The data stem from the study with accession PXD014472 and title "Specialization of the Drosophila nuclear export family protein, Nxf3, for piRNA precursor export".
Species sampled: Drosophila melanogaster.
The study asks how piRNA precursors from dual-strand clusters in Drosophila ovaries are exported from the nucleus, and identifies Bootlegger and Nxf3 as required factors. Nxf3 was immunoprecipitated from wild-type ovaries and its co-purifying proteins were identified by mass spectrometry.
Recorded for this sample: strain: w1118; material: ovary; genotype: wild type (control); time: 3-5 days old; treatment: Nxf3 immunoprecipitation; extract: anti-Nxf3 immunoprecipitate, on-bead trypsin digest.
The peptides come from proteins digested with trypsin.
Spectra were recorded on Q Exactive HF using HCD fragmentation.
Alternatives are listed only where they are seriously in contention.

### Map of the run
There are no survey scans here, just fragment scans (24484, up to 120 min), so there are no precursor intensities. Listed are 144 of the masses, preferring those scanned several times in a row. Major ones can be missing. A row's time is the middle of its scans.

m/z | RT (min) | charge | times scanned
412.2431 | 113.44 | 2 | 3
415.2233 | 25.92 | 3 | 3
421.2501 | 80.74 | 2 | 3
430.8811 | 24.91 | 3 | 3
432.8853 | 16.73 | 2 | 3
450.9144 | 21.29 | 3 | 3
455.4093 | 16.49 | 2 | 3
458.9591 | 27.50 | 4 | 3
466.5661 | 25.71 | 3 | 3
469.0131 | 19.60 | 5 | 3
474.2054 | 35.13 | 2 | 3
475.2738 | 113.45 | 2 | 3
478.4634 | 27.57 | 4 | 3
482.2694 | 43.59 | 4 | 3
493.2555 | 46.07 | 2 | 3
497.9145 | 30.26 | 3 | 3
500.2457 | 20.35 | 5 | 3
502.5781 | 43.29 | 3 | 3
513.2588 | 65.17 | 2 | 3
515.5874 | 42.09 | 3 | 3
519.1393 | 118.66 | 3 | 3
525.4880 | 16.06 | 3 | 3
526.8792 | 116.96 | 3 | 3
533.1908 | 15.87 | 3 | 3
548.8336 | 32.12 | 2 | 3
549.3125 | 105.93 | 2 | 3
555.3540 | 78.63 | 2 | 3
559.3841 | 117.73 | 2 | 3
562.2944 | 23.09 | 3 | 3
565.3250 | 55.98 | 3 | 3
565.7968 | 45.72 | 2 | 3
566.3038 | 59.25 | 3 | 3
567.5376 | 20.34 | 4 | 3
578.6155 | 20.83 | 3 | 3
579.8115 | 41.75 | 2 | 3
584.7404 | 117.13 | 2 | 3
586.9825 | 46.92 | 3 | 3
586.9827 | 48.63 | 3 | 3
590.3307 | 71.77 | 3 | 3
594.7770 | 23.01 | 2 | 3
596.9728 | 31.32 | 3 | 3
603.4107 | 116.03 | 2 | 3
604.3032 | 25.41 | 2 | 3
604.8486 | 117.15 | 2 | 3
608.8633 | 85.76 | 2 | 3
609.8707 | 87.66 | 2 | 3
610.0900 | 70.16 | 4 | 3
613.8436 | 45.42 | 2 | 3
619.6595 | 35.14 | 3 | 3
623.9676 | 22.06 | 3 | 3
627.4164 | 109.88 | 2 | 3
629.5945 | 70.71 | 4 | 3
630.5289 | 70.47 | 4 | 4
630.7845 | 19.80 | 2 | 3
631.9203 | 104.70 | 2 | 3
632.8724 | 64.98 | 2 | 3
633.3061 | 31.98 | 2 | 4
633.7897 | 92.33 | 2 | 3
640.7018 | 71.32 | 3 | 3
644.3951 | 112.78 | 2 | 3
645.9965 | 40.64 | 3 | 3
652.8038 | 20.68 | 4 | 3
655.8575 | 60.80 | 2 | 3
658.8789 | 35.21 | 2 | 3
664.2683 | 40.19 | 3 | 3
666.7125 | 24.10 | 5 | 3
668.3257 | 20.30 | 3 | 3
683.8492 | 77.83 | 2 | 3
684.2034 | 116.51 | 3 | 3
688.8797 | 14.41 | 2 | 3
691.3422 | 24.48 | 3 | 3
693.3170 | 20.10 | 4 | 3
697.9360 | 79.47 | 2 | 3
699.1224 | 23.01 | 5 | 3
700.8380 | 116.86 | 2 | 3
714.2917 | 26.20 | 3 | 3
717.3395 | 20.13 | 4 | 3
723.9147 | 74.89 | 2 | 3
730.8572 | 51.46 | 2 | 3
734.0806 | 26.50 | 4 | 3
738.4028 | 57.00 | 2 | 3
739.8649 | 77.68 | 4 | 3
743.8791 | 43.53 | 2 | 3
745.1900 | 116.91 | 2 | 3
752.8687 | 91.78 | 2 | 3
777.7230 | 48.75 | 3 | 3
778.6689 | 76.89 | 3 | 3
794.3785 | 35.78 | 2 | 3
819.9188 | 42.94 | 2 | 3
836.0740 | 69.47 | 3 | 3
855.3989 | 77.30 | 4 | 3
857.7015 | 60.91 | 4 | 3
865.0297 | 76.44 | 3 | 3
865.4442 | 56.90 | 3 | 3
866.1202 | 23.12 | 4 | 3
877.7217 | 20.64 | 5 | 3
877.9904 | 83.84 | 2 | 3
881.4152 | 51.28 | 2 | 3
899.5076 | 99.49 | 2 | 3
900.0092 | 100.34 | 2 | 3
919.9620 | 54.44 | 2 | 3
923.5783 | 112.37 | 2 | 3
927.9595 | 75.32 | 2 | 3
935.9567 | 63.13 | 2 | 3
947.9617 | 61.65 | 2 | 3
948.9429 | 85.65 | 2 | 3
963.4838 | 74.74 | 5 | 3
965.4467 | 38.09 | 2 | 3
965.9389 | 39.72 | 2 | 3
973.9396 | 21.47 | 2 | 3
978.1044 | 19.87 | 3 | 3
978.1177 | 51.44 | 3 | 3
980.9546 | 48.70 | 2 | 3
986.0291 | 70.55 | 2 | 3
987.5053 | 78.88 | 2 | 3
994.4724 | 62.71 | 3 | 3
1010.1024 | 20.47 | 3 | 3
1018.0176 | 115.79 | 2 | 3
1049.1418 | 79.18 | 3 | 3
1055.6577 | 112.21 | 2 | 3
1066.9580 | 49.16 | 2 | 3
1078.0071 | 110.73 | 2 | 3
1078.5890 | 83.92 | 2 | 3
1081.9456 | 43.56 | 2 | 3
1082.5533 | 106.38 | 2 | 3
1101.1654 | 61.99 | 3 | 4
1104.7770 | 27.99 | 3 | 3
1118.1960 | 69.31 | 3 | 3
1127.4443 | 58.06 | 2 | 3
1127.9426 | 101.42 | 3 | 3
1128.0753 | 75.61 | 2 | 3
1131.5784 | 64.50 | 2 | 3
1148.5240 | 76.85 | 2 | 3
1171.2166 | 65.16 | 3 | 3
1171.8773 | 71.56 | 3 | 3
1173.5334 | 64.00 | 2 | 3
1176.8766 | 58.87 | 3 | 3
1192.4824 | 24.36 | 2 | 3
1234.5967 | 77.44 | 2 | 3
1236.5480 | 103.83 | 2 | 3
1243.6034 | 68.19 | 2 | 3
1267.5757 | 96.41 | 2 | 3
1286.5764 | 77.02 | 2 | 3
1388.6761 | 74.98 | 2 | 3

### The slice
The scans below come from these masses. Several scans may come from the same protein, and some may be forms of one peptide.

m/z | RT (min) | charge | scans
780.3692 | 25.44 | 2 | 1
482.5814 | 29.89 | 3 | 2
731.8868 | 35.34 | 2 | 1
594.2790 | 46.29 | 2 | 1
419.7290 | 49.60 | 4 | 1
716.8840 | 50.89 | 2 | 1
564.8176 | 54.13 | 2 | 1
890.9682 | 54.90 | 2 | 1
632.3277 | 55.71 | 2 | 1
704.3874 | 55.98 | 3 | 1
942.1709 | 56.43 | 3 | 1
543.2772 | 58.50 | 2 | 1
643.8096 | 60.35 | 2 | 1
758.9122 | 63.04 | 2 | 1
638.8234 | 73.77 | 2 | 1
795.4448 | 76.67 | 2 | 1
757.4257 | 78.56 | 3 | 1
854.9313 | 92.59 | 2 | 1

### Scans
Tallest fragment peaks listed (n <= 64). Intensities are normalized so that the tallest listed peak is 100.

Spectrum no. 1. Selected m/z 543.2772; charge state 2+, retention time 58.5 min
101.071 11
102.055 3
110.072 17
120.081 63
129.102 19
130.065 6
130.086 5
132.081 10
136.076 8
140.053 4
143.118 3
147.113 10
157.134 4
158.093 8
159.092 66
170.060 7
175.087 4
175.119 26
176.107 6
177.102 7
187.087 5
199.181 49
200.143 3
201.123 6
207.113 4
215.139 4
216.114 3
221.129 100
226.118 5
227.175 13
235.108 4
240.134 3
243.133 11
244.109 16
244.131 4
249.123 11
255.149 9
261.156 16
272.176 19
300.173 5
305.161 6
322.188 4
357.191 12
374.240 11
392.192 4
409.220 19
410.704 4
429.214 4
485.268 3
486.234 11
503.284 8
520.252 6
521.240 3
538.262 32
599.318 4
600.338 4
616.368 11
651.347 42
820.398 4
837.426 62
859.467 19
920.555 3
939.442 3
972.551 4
Labelled peaks: 175.119: y1; 322.188: y2; 409.220: y3; 538.262: y4; 651.347: y5; 837.426: y6; 249.123: b2; 158.093: y1-NH3; 305.161: y2-NH3; 392.192: y3-NH3; 520.252: y4-H2O; 521.240: y4-NH3; 820.398: y6-NH3; 410.704: y6-NH3++; 221.129: a2; 207.113: int. SF-CO; 215.139: int. IE-CO; 235.108: int. SF; 243.133: int. IE; 272.176: int. WI-CO; 300.173: int. WI; 429.214: int. WIE; 102.055: immonium E; 120.081: immonium F; 159.092: immonium W
Possible identities:
  TFWIESFR [confident]
Probably mixed in: ILGWLEINK/2 at m/z 543.32, with 147.113: y1; 227.175: b2; 261.156: y2; 374.240: y3; 503.284: y4; 616.368: y5; 859.467: y7; 972.551: y8

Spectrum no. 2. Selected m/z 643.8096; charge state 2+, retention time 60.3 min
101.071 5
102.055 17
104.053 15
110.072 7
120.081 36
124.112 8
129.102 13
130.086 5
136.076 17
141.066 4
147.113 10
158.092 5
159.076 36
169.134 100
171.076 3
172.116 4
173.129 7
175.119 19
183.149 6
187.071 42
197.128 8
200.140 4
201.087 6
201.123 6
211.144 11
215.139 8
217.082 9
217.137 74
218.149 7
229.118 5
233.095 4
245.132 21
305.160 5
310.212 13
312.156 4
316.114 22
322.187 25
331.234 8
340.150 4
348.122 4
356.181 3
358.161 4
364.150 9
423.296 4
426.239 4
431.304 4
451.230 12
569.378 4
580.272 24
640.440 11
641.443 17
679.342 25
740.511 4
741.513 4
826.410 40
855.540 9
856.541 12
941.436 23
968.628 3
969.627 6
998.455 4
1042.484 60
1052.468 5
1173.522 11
Labelled peaks: 175.119: y1; 322.187: y2; 451.230: y3; 580.272: y4; 679.342: y5; 826.410: y6; 941.436: y7; 1042.484: y8; 1173.522: y9; 245.132: b2; 158.092: y1-NH3; 305.160: y2-NH3; 217.137: a2; 201.123: int. VE-CO; 217.082: int. TD; 229.118: int. VE; 233.095: int. MT; 340.150: int. VEE-H2O; 348.122: int. MTD; 358.161: int. VEE; 364.150: int. TDF; 102.055: immonium E; 104.053: immonium M; 120.081: immonium F
Possible identities:
  LMTDFVEEFR [confident]

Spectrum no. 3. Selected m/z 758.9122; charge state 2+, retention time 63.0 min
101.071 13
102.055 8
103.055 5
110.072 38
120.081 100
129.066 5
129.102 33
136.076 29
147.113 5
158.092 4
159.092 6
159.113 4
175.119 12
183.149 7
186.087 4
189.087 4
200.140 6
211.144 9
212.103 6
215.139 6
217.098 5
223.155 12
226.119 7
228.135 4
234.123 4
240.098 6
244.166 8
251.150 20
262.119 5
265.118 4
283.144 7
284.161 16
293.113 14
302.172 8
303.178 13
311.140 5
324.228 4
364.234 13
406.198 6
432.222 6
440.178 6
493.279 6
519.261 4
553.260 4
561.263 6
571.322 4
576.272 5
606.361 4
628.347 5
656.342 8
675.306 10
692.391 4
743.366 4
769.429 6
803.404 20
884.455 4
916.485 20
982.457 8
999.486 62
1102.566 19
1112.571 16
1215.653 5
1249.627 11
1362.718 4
Labelled peaks: 175.119: y1; 576.272: y5; 803.404: y7; 916.485: y8; 1102.566: y9; 1215.653: y10; 189.087: b2; 302.172: b3; 158.092: y1-NH3; 284.161: b3-H2O; 102.055: immonium E; 159.092: immonium W
Possible identities:
  TSLLWINLENSAR [confident]

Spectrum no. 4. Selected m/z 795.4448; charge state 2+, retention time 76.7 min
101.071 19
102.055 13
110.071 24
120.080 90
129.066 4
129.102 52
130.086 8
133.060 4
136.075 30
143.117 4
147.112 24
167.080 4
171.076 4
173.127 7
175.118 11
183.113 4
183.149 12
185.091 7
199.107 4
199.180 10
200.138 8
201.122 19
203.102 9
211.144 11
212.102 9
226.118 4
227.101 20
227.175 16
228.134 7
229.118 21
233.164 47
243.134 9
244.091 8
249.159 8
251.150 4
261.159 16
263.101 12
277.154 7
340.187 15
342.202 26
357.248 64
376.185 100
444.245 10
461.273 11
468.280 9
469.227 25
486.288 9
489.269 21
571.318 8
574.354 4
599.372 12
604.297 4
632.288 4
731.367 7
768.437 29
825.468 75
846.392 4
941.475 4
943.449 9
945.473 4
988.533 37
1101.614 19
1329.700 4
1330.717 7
Labelled peaks: 147.112: y1; 357.248: y3; 486.288: y4; 599.372: y5; 825.468: y7; 988.533: y8; 1101.614: y9; 261.159: b2; 376.185: b3; 489.269: b4; 129.102: y1-H2O; 130.086: y1-NH3; 468.280: y4-H2O; 233.164: a2; 461.273: a4; 183.149: int. PL-CO; 199.107: int. PE-CO; 199.180: int. LL-CO; 201.122: int. DL-CO; 211.144: int. PL; 227.101: int. PE; 227.175: int. LL; 229.118: int. DL; 243.134: int. EL; 249.159: int. LY-CO; 263.101: int. FD; 277.154: int. LY; 340.187: int. PEL; 342.202: int. DLL; 469.227: int. PELE; 102.055: immonium E; 120.080: immonium F; 136.075: immonium Y
Possible identities:
  LFDLLYPELEPLK [confident]

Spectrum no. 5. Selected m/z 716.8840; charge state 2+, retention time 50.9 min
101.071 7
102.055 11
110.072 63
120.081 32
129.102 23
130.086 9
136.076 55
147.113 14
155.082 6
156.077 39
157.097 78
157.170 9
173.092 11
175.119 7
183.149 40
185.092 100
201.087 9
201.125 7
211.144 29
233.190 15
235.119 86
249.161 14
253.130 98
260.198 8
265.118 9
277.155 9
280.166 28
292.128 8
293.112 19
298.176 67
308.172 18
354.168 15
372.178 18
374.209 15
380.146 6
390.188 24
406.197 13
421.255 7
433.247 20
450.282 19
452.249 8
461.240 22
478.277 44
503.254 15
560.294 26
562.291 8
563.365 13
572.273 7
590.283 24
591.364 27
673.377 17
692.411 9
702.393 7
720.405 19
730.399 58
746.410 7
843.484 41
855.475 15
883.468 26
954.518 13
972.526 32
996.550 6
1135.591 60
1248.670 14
Labelled peaks: 156.077: y1; 253.130: y2; 390.188: y3; 560.294: y5; 673.377: y6; 730.399: y7; 843.484: y8; 972.526: y9; 1135.591: y10; 1248.670: y11; 185.092: b2; 298.176: b3; 461.240: b4; 590.283: b5; 235.119: y2-H2O; 372.178: y3-H2O; 954.518: y9-H2O; 280.166: b3-H2O; 572.273: b5-H2O; 157.097: a2; 433.247: a4; 562.291: a5; 183.149: int. PI-CO; 211.144: int. PI; 249.161: int. IY-CO; 265.118: int. YE-CO; 277.155: int. IY; 293.112: int. YE; 308.172: int. GLH; 374.209: int. PIY; 406.197: int. IYE; 421.255: int. LGLH; 503.254: int. PIYE; 102.055: immonium E; 110.072: immonium H; 136.076: immonium Y
Possible identities:
  SPIYELGLGLHPH [confident]

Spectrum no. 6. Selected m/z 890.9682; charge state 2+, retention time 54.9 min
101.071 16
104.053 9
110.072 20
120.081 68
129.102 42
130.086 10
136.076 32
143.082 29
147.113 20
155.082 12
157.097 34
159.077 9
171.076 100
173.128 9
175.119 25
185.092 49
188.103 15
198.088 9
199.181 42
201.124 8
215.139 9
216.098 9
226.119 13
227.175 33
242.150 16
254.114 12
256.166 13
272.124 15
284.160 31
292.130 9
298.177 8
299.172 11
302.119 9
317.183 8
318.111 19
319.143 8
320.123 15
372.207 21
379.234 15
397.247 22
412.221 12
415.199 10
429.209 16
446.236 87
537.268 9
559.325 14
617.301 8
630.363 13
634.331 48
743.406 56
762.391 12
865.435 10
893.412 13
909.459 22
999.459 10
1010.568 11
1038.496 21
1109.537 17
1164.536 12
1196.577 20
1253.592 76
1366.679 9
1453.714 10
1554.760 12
Labelled peaks: 175.119: y1; 634.331: y5; 762.391: y6; 909.459: y7; 1038.496: y8; 1109.537: y9; 1196.577: y10; 1253.592: y11; 1366.679: y12; 1453.714: y13; 1554.760: y14; 227.175: b2; 617.301: y5-NH3; 397.247: b4-H2O; 199.181: a2; 198.088: int. GSA-H2O; 216.098: int. GSA; 101.071: immonium Q; 120.081: immonium F
Possible identities:
  LITSIGSAEFQPQFSR [confident]

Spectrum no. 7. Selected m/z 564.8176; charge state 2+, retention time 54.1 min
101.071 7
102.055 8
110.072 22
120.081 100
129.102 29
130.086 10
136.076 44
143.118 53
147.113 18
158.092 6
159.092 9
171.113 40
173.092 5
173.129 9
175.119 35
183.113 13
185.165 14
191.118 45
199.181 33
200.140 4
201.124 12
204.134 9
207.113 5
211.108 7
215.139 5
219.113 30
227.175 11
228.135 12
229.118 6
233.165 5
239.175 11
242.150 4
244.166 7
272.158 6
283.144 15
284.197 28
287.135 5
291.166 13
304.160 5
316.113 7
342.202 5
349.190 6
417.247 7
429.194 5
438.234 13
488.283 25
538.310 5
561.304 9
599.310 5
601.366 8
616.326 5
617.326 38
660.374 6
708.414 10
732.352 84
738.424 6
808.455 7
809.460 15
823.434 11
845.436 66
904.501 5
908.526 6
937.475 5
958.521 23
Labelled peaks: 175.119: y1; 304.160: y2; 417.247: y3; 488.283: y4; 617.326: y5; 732.352: y6; 845.436: y7; 958.521: y8; 171.113: b2; 284.197: b3; 158.092: y1-NH3; 287.135: y2-NH3; 599.310: y5-H2O; 143.118: a2; 316.113: int. DEA; 342.202: int. LLD; 102.055: immonium E
Possible identities:
  GLLLDEALER [confident]

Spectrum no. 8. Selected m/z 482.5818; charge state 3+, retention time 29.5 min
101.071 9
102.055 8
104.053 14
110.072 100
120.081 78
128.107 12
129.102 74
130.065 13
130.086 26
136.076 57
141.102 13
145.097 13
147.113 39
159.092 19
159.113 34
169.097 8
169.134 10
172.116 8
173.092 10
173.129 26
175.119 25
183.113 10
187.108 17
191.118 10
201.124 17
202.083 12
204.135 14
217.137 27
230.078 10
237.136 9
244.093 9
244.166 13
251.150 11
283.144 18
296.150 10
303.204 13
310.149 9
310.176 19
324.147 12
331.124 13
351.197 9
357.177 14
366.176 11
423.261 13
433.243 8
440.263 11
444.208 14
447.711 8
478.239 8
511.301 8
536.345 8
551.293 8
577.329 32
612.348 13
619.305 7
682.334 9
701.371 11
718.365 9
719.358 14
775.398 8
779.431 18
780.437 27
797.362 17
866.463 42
Labelled peaks: 147.113: y1; 204.135: y2; 303.204: y3; 440.263: y4; 511.301: y5; 612.348: y6; 780.437: y8; 230.078: b2; 129.102: y1-H2O; 130.086: y1-NH3; 187.108: y2-NH3; 202.083: a2; 310.149: int. TAH; 366.176: int. DIH; 478.239: int. PATAH; 110.072: immonium H; 159.092: immonium W
Possible identities:
  NDIHWPATAHVGK [confident]

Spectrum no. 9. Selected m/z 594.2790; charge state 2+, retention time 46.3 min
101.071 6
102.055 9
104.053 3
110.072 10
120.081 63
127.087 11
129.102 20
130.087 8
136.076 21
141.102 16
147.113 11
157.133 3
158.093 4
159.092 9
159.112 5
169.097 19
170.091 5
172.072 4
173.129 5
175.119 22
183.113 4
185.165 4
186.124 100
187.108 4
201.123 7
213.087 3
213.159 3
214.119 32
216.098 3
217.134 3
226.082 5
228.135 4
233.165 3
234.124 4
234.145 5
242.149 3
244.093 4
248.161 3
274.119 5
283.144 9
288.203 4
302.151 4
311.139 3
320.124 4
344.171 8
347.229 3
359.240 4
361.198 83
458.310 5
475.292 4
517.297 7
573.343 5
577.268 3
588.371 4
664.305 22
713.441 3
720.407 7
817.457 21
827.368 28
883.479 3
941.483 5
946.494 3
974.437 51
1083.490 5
Labelled peaks: 175.119: y1; 361.198: y2; 577.268: y4; 664.305: y5; 974.437: y7; 214.119: b2; 158.093: y1-NH3; 344.171: y2-NH3; 186.124: a2; 283.144: int. FY-CO; 311.139: int. FY; 120.081: immonium F; 136.076: immonium Y; 159.092: immonium W
Possible identities:
  NVFYSTDWR [confident]

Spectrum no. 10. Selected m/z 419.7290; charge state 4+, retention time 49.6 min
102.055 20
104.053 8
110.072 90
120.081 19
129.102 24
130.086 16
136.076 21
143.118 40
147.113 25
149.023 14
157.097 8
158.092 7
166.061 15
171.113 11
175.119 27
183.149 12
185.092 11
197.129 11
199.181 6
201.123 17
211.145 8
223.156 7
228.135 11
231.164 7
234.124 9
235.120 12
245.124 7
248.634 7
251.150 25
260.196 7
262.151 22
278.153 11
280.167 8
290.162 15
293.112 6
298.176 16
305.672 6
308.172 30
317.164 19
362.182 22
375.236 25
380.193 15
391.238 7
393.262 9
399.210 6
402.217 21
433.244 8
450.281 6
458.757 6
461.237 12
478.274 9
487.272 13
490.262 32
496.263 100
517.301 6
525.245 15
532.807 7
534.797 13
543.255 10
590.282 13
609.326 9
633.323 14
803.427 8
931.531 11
Compared with scan 5, the neutral mass is about 243.13 Da heavier. The peaks in common include that scan's b2, b3, b4 and b5. Shifted by that mass: that scan's y1 to 399.210 (y3 here), y2 to 496.263 (y4 here), y3 to 633.323 (y5 here), y5 to 803.427 (y7 here).
Labelled peaks: 175.119: y1; 262.151: y2; 399.210: y3; 496.263: y4; 248.634: y4++; 633.323: y5; 317.164: y5++; 803.427: y7; 402.217: y7++; 458.757: y8++; 487.272: y9++; 185.092: b2; 298.176: b3; 461.237: b4; 590.282: b5; 158.092: y1-NH3; 245.124: y2-NH3; 280.167: b3-H2O; 157.097: a2; 433.244: a4; 143.118: int. LG-CO; 171.113: int. LG; 183.149: int. PI-CO; 211.145: int. PI; 223.156: int. LH-CO; 228.135: int. GLG; 235.120: int. HP; 251.150: int. LH; 293.112: int. YE; 308.172: int. GLH; 102.055: immonium E; 110.072: immonium H; 136.076: immonium Y
Possible identities:
  SPIYELGLGLHPHSR [confident]

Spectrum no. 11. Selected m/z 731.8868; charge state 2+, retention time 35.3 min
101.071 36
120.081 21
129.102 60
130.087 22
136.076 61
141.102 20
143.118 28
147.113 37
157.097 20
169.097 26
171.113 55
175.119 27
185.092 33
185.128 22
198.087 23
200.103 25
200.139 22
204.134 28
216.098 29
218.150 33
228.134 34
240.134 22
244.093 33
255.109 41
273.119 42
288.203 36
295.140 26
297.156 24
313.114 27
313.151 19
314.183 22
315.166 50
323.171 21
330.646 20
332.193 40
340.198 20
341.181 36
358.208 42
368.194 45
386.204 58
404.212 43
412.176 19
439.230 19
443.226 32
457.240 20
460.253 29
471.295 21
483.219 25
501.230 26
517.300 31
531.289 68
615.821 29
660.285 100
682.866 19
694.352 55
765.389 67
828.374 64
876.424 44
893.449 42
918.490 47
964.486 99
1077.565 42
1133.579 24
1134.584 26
Labelled peaks: 147.113: y1; 204.134: y2; 332.193: y3; 460.253: y4; 531.289: y5; 694.352: y6; 765.389: y7; 893.449: y8; 964.486: y9; 1077.565: y10; 171.113: b2; 228.134: b3; 315.166: b4; 386.204: b5; 129.102: y1-H2O; 130.087: y1-NH3; 314.183: y3-H2O; 443.226: y4-NH3; 876.424: y8-NH3; 297.156: b4-H2O; 368.194: b5-H2O; 143.118: a2; 200.139: a3; 358.208: a5; 185.128: int. AL; 198.087: int. GSA-H2O; 200.103: int. AQ; 216.098: int. GSA; 273.119: int. GGSA; 101.071: immonium Q; 136.076: immonium Y
Possible identities:
  LGGSALAQAYAQQGK [confident]
Probably mixed in: DDPSQSTNVLGEAK/2 at m/z 730.85, with 218.150: y2; 404.212: y4; 517.300: y5; 918.490: y9; 1133.579: y11

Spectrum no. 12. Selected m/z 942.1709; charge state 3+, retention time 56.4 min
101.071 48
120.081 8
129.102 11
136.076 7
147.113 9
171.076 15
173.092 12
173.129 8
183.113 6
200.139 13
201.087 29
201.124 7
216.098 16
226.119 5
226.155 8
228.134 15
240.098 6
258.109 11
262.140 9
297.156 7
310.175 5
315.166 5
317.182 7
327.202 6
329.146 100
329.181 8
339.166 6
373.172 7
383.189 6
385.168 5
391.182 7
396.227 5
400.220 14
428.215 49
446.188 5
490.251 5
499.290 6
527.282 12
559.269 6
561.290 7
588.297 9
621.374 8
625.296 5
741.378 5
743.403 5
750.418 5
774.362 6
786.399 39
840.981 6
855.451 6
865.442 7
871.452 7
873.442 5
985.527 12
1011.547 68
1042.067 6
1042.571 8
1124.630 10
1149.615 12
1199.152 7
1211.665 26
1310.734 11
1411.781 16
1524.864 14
Labelled peaks: 147.113: y1; 262.140: y2; 391.182: y3; 490.251: y4; 561.290: y5; 786.399: y7; 1011.547: y9; 1124.630: y10; 1211.665: y11; 1310.734: y12; 1411.781: y13; 1524.864: y14; 840.981: y16++; 985.527: y19++; 1042.067: y20++; 1149.615: y22++; 1199.152: y23++; 201.087: b2; 329.146: b3; 428.215: b4; 527.282: b5; 855.451: b8; 129.102: y1-H2O; 373.172: y3-H2O; 173.092: a2; 400.220: a4; 499.290: a5; 173.129: int. LS-CO; 183.113: int. LS-H2O; 200.139: int. QV-CO; 201.124: int. LS; 216.098: int. SQ; 226.119: int. PQ; 226.155: int. PK; 228.134: int. QV; 240.098: int. EQ-H2O; 258.109: int. EQ; 297.156: int. PQA; 315.166: int. VSQ; 327.202: int. QVV; 329.181: int. SQL; 396.227: int. PQAV; 621.374: int. PKPQAV; 101.071: immonium Q; 1042.571: y20++ isotope
Possible identities:
  AEQVVSQLSSDGVLTVSIPKPQAVEDK [confident]

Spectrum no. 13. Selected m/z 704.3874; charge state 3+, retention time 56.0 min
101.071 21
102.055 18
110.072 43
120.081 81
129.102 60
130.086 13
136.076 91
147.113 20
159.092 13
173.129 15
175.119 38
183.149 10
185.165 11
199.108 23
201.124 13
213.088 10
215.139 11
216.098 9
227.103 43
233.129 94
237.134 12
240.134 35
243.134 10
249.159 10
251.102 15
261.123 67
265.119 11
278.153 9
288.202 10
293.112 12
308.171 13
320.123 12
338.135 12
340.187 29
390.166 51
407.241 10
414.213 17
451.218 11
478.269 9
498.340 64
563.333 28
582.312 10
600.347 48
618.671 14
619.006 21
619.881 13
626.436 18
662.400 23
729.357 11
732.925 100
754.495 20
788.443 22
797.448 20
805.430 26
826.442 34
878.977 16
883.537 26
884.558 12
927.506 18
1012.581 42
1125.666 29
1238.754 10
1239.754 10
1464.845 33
Labelled peaks: 175.119: y1; 288.202: y2; 498.340: y4; 626.436: y5; 754.495: y6; 883.537: y7; 1012.581: y8; 1125.666: y9; 563.333: y9++; 1238.754: y10; 619.881: y10++; 1464.845: y12; 732.925: y12++; 797.448: y13++; 878.977: y14++; 927.506: y15++; 618.671: y15+++; 788.443: y13-H2O++; 240.134: b3-H2O; 340.187: int. PEL; 390.166: int. PYE; 582.312: int. PELLE; 101.071: immonium Q; 102.055: immonium E; 136.076: immonium Y; 619.006: y15+++ isotope; 1239.754: y10 isotope
Possible identities:
  GSLPYEPELLEEQKPLLR [confident]
Probably mixed in: VHAVVGVLSDDTDPMVTVMK/3 at m/z 705.03, with 147.113: y1; 237.134: b2; 278.153: y2; 308.171: b3; 407.241: b4; 478.269: y4; 662.400: b7; 805.430: y7

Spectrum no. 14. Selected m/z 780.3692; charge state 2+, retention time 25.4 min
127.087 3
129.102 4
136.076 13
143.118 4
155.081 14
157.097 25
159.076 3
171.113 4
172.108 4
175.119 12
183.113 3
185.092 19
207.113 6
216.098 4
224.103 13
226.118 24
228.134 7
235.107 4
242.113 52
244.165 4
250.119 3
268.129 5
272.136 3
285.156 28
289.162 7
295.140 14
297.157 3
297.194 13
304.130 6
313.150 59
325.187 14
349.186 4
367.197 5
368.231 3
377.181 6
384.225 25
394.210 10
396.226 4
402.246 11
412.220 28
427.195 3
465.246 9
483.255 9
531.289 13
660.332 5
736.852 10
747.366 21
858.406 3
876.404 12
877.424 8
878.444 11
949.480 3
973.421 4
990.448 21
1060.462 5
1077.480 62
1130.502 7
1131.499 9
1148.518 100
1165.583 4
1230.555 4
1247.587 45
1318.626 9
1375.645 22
Labelled peaks: 175.119: y1; 289.162: y2; 402.246: y3; 531.289: y4; 660.332: y5; 747.366: y6; 876.404: y7; 990.448: y8; 1077.480: y9; 1148.518: y10; 1247.587: y11; 1318.626: y12; 1375.645: y13; 736.852: y14++; 185.092: b2; 242.113: b3; 313.150: b4; 412.220: b5; 483.255: b6; 272.136: y2-NH3; 973.421: y8-NH3; 1060.462: y9-NH3; 1130.502: y10-H2O; 1131.499: y10-NH3; 1230.555: y11-NH3; 224.103: b3-H2O; 295.140: b4-H2O; 394.210: b5-H2O; 465.246: b6-H2O; 157.097: a2; 285.156: a4; 384.225: a5; 127.087: int. PG-CO; 143.118: int. AV-CO; 155.081: int. PG; 159.076: int. AS; 171.113: int. AV; 226.118: int. PGA; 228.134: int. LN; 325.187: int. PGAV; 396.226: int. PGAVA
Possible identities:
  SPGAVASNESEELNR [confident]

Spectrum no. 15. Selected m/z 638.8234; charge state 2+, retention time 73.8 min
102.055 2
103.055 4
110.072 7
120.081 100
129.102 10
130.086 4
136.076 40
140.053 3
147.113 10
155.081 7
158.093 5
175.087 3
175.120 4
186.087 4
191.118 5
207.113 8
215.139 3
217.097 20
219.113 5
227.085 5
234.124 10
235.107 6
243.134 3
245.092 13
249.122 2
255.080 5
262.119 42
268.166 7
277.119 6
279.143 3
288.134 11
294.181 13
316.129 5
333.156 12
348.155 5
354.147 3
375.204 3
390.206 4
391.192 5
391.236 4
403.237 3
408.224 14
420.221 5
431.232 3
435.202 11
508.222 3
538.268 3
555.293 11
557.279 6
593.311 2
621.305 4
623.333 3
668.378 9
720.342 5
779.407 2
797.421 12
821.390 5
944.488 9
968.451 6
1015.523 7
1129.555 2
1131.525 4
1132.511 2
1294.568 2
Labelled peaks: 147.113: y1; 294.181: y2; 408.224: y3; 555.293: y4; 668.378: y5; 797.421: y6; 944.488: y7; 1015.523: y8; 262.119: b2; 333.156: b3; 129.102: y1-H2O; 130.086: y1-NH3; 538.268: y4-NH3; 779.407: y6-H2O; 390.206: y6-H2O++; 245.092: b2-NH3; 316.129: b3-NH3; 234.124: a2; 158.093: int. NA-CO; 186.087: int. NA; 191.118: int. AF-CO; 215.139: int. EL-CO; 219.113: int. AF; 243.134: int. EL; 249.122: int. FE-CO; 277.119: int. FE; 348.155: int. AFE; 375.204: int. LFN; 102.055: immonium E; 120.081: immonium F
Possible identities:
  FNAFELFNFK [confident]

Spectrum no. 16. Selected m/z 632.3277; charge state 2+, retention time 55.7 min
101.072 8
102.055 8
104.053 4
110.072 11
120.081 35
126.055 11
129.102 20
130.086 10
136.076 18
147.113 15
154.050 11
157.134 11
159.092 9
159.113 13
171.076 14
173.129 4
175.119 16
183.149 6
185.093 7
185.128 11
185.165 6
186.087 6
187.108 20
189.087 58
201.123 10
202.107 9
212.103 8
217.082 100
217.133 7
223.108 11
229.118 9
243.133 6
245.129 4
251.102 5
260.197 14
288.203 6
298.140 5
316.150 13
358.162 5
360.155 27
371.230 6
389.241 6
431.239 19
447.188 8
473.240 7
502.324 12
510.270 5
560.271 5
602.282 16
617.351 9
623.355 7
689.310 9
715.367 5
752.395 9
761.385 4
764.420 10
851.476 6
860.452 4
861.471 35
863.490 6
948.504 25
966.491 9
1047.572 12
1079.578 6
Labelled peaks: 147.113: y1; 260.197: y2; 389.241: y3; 502.324: y4; 617.351: y5; 764.420: y6; 861.471: y7; 431.239: y7++; 948.504: y8; 1047.572: y9; 217.082: b2; 316.150: b3; 129.102: y1-H2O; 130.086: y1-NH3; 371.230: y3-H2O; 298.140: b3-H2O; 189.087: a2; 159.113: int. VS-CO; 185.093: int. SP; 187.108: int. VS; 201.123: int. EV-CO; 217.133: int. PF-CO; 229.118: int. EV; 243.133: int. LE; 245.129: int. PF; 358.162: int. DLE; 360.155: int. PFD; 447.188: int. SPFD; 473.240: int. PFDL; 602.282: int. PFDLE; 715.367: int. PFDLEL; 102.055: immonium E; 120.081: immonium F
Possible identities:
  SEVSPFDLELK [confident]

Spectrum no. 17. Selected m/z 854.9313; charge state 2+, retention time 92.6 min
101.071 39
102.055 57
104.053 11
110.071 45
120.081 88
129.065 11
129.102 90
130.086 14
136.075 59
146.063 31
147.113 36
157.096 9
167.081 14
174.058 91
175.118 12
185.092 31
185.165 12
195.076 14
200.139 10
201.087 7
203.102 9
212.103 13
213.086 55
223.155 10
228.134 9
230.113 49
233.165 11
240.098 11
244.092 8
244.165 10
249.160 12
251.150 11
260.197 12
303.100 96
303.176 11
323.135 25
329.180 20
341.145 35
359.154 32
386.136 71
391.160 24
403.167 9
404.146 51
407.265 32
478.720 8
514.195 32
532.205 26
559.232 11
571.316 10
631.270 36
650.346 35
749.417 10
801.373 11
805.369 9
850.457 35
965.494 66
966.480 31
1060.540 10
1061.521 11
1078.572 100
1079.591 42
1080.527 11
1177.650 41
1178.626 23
Labelled peaks: 147.113: y1; 260.197: y2; 407.265: y3; 650.346: y5; 749.417: y6; 850.457: y7; 965.494: y8; 1078.572: y9; 1177.650: y10; 174.058: b1; 303.100: b2; 404.146: b3; 532.205: b4; 631.270: b5; 129.102: y1-H2O; 130.086: y1-NH3; 386.136: b3-H2O; 514.195: b4-H2O; 146.063: a1; 200.139: int. QV-CO; 212.103: int. TQ-H2O; 228.134: int. QV; 230.113: int. TQ; 244.092: int. NE; 329.180: int. TQV; 341.145: int. ETQ-H2O; 359.154: int. ETQ; 391.160: int. NEF; 101.071: immonium Q; 102.055: immonium E; 104.053: immonium M; 120.081: immonium F
Possible identities:
  [+42.0106]-METQVIDTVNEFLK [confident]

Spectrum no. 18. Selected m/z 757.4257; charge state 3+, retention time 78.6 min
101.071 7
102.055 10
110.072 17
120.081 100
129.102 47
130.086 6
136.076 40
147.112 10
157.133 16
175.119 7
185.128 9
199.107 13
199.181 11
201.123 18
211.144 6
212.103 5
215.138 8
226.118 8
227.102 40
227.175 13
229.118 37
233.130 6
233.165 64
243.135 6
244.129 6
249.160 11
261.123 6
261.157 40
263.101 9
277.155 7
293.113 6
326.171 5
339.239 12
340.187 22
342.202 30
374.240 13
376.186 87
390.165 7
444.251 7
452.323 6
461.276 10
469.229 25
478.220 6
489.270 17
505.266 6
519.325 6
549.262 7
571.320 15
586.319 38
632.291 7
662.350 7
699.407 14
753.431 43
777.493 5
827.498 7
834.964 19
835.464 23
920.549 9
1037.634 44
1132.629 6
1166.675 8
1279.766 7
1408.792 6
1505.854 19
Against scan 4, the neutral mass is about 680.38 Da heavier. The peaks in common include scan 4's b2, b3, b4 and y1. Moved by the same mass: scan 4's y3 to 1037.634 (y9 here), y4 to 1166.675 (y10 here), y5 to 1279.766 (y11 here), y7 to 1505.854 (y13 here).
Labelled peaks: 147.112: y1; 374.240: y3; 586.319: y5; 699.407: y6; 827.498: y7; 1037.634: y9; 519.325: y9++; 1166.675: y10; 1279.766: y11; 1408.792: y12; 1505.854: y13; 753.431: y13++; 834.964: y14++; 261.157: b2; 376.186: b3; 489.270: b4; 129.102: y1-H2O; 130.086: y1-NH3; 244.129: y2-NH3; 233.165: a2; 461.276: a4; 199.107: int. PE-CO; 199.181: int. LL-CO; 201.123: int. DL-CO; 211.144: int. PL; 215.138: int. EL-CO; 227.102: int. PE; 227.175: int. LL; 229.118: int. DL; 233.130: int. YP-CO; 243.135: int. EL; 249.160: int. LY-CO; 261.123: int. YP; 263.101: int. FD; 277.155: int. LY; 326.171: int. LPD; 339.239: int. PLK; 340.187: int. PEL; 342.202: int. DLL; 390.165: int. YPE; 452.323: int. PLKL; 469.229: int. PELE; 505.266: int. DLLY; 102.055: immonium E; 120.081: immonium F; 136.076: immonium Y; 835.464: y14++ isotope
Possible identities:
  LFDLLYPELEPLKLPDINK [confident]

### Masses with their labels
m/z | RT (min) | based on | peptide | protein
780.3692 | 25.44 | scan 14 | SPGAVASNESEELNR | MED23
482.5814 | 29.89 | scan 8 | NDIHWPATAHVGK | Hsp26
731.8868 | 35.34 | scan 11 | LGGSALAQAYAQQGK | Pfas
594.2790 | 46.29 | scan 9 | NVFYSTDWR | MED23
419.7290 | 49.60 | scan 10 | SPIYELGLGLHPHSR | Hsp26
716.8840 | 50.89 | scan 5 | SPIYELGLGLHPH | Hsp26
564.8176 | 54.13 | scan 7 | GLLLDEALER | Pfas
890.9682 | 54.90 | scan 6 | LITSIGSAEFQPQFSR | MED23
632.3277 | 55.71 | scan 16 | SEVSPFDLELK | Pfas
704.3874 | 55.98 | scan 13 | GSLPYEPELLEEQKPLLR | MED23
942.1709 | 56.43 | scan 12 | AEQVVSQLSSDGVLTVSIPKPQAVEDK | Hsp26
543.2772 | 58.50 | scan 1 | TFWIESFR | MED23
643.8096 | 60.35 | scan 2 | LMTDFVEEFR | MED23
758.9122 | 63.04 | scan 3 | TSLLWINLENSAR | Pfas
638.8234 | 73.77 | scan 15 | FNAFELFNFK | MED23
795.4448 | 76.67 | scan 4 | LFDLLYPELEPLK | MED23
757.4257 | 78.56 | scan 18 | LFDLLYPELEPLKLPDINK | MED23
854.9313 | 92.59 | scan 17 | [+42.0106]-METQVIDTVNEFLK | MED23

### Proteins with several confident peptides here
- Scans 1, 2, 4, 6, 9, 13, 14, 15, 17 and 18: 10 peptides of Mediator of RNA polymerase II transcription subunit 23 (MED23, Q9W1X7). These scans cover residues 1-14, 112-119, 199-208, 252-269, 405-423, 655-670, 676-690, 1076-1084 and 1175-1184 of its 1439 residues.
- Scans 3, 7, 11 and 16: 4 peptides of Phosphoribosylformylglycinamidine synthase (Pfas, P35421). These scans cover residues 628-638, 666-675 and 859-886 of its 1354 residues.
- Scans 5, 8, 10 and 12: 4 peptides of Heat shock protein 26 (Hsp26, P02517). These scans cover residues 18-32, 74-86 and 144-170 of its 208 residues.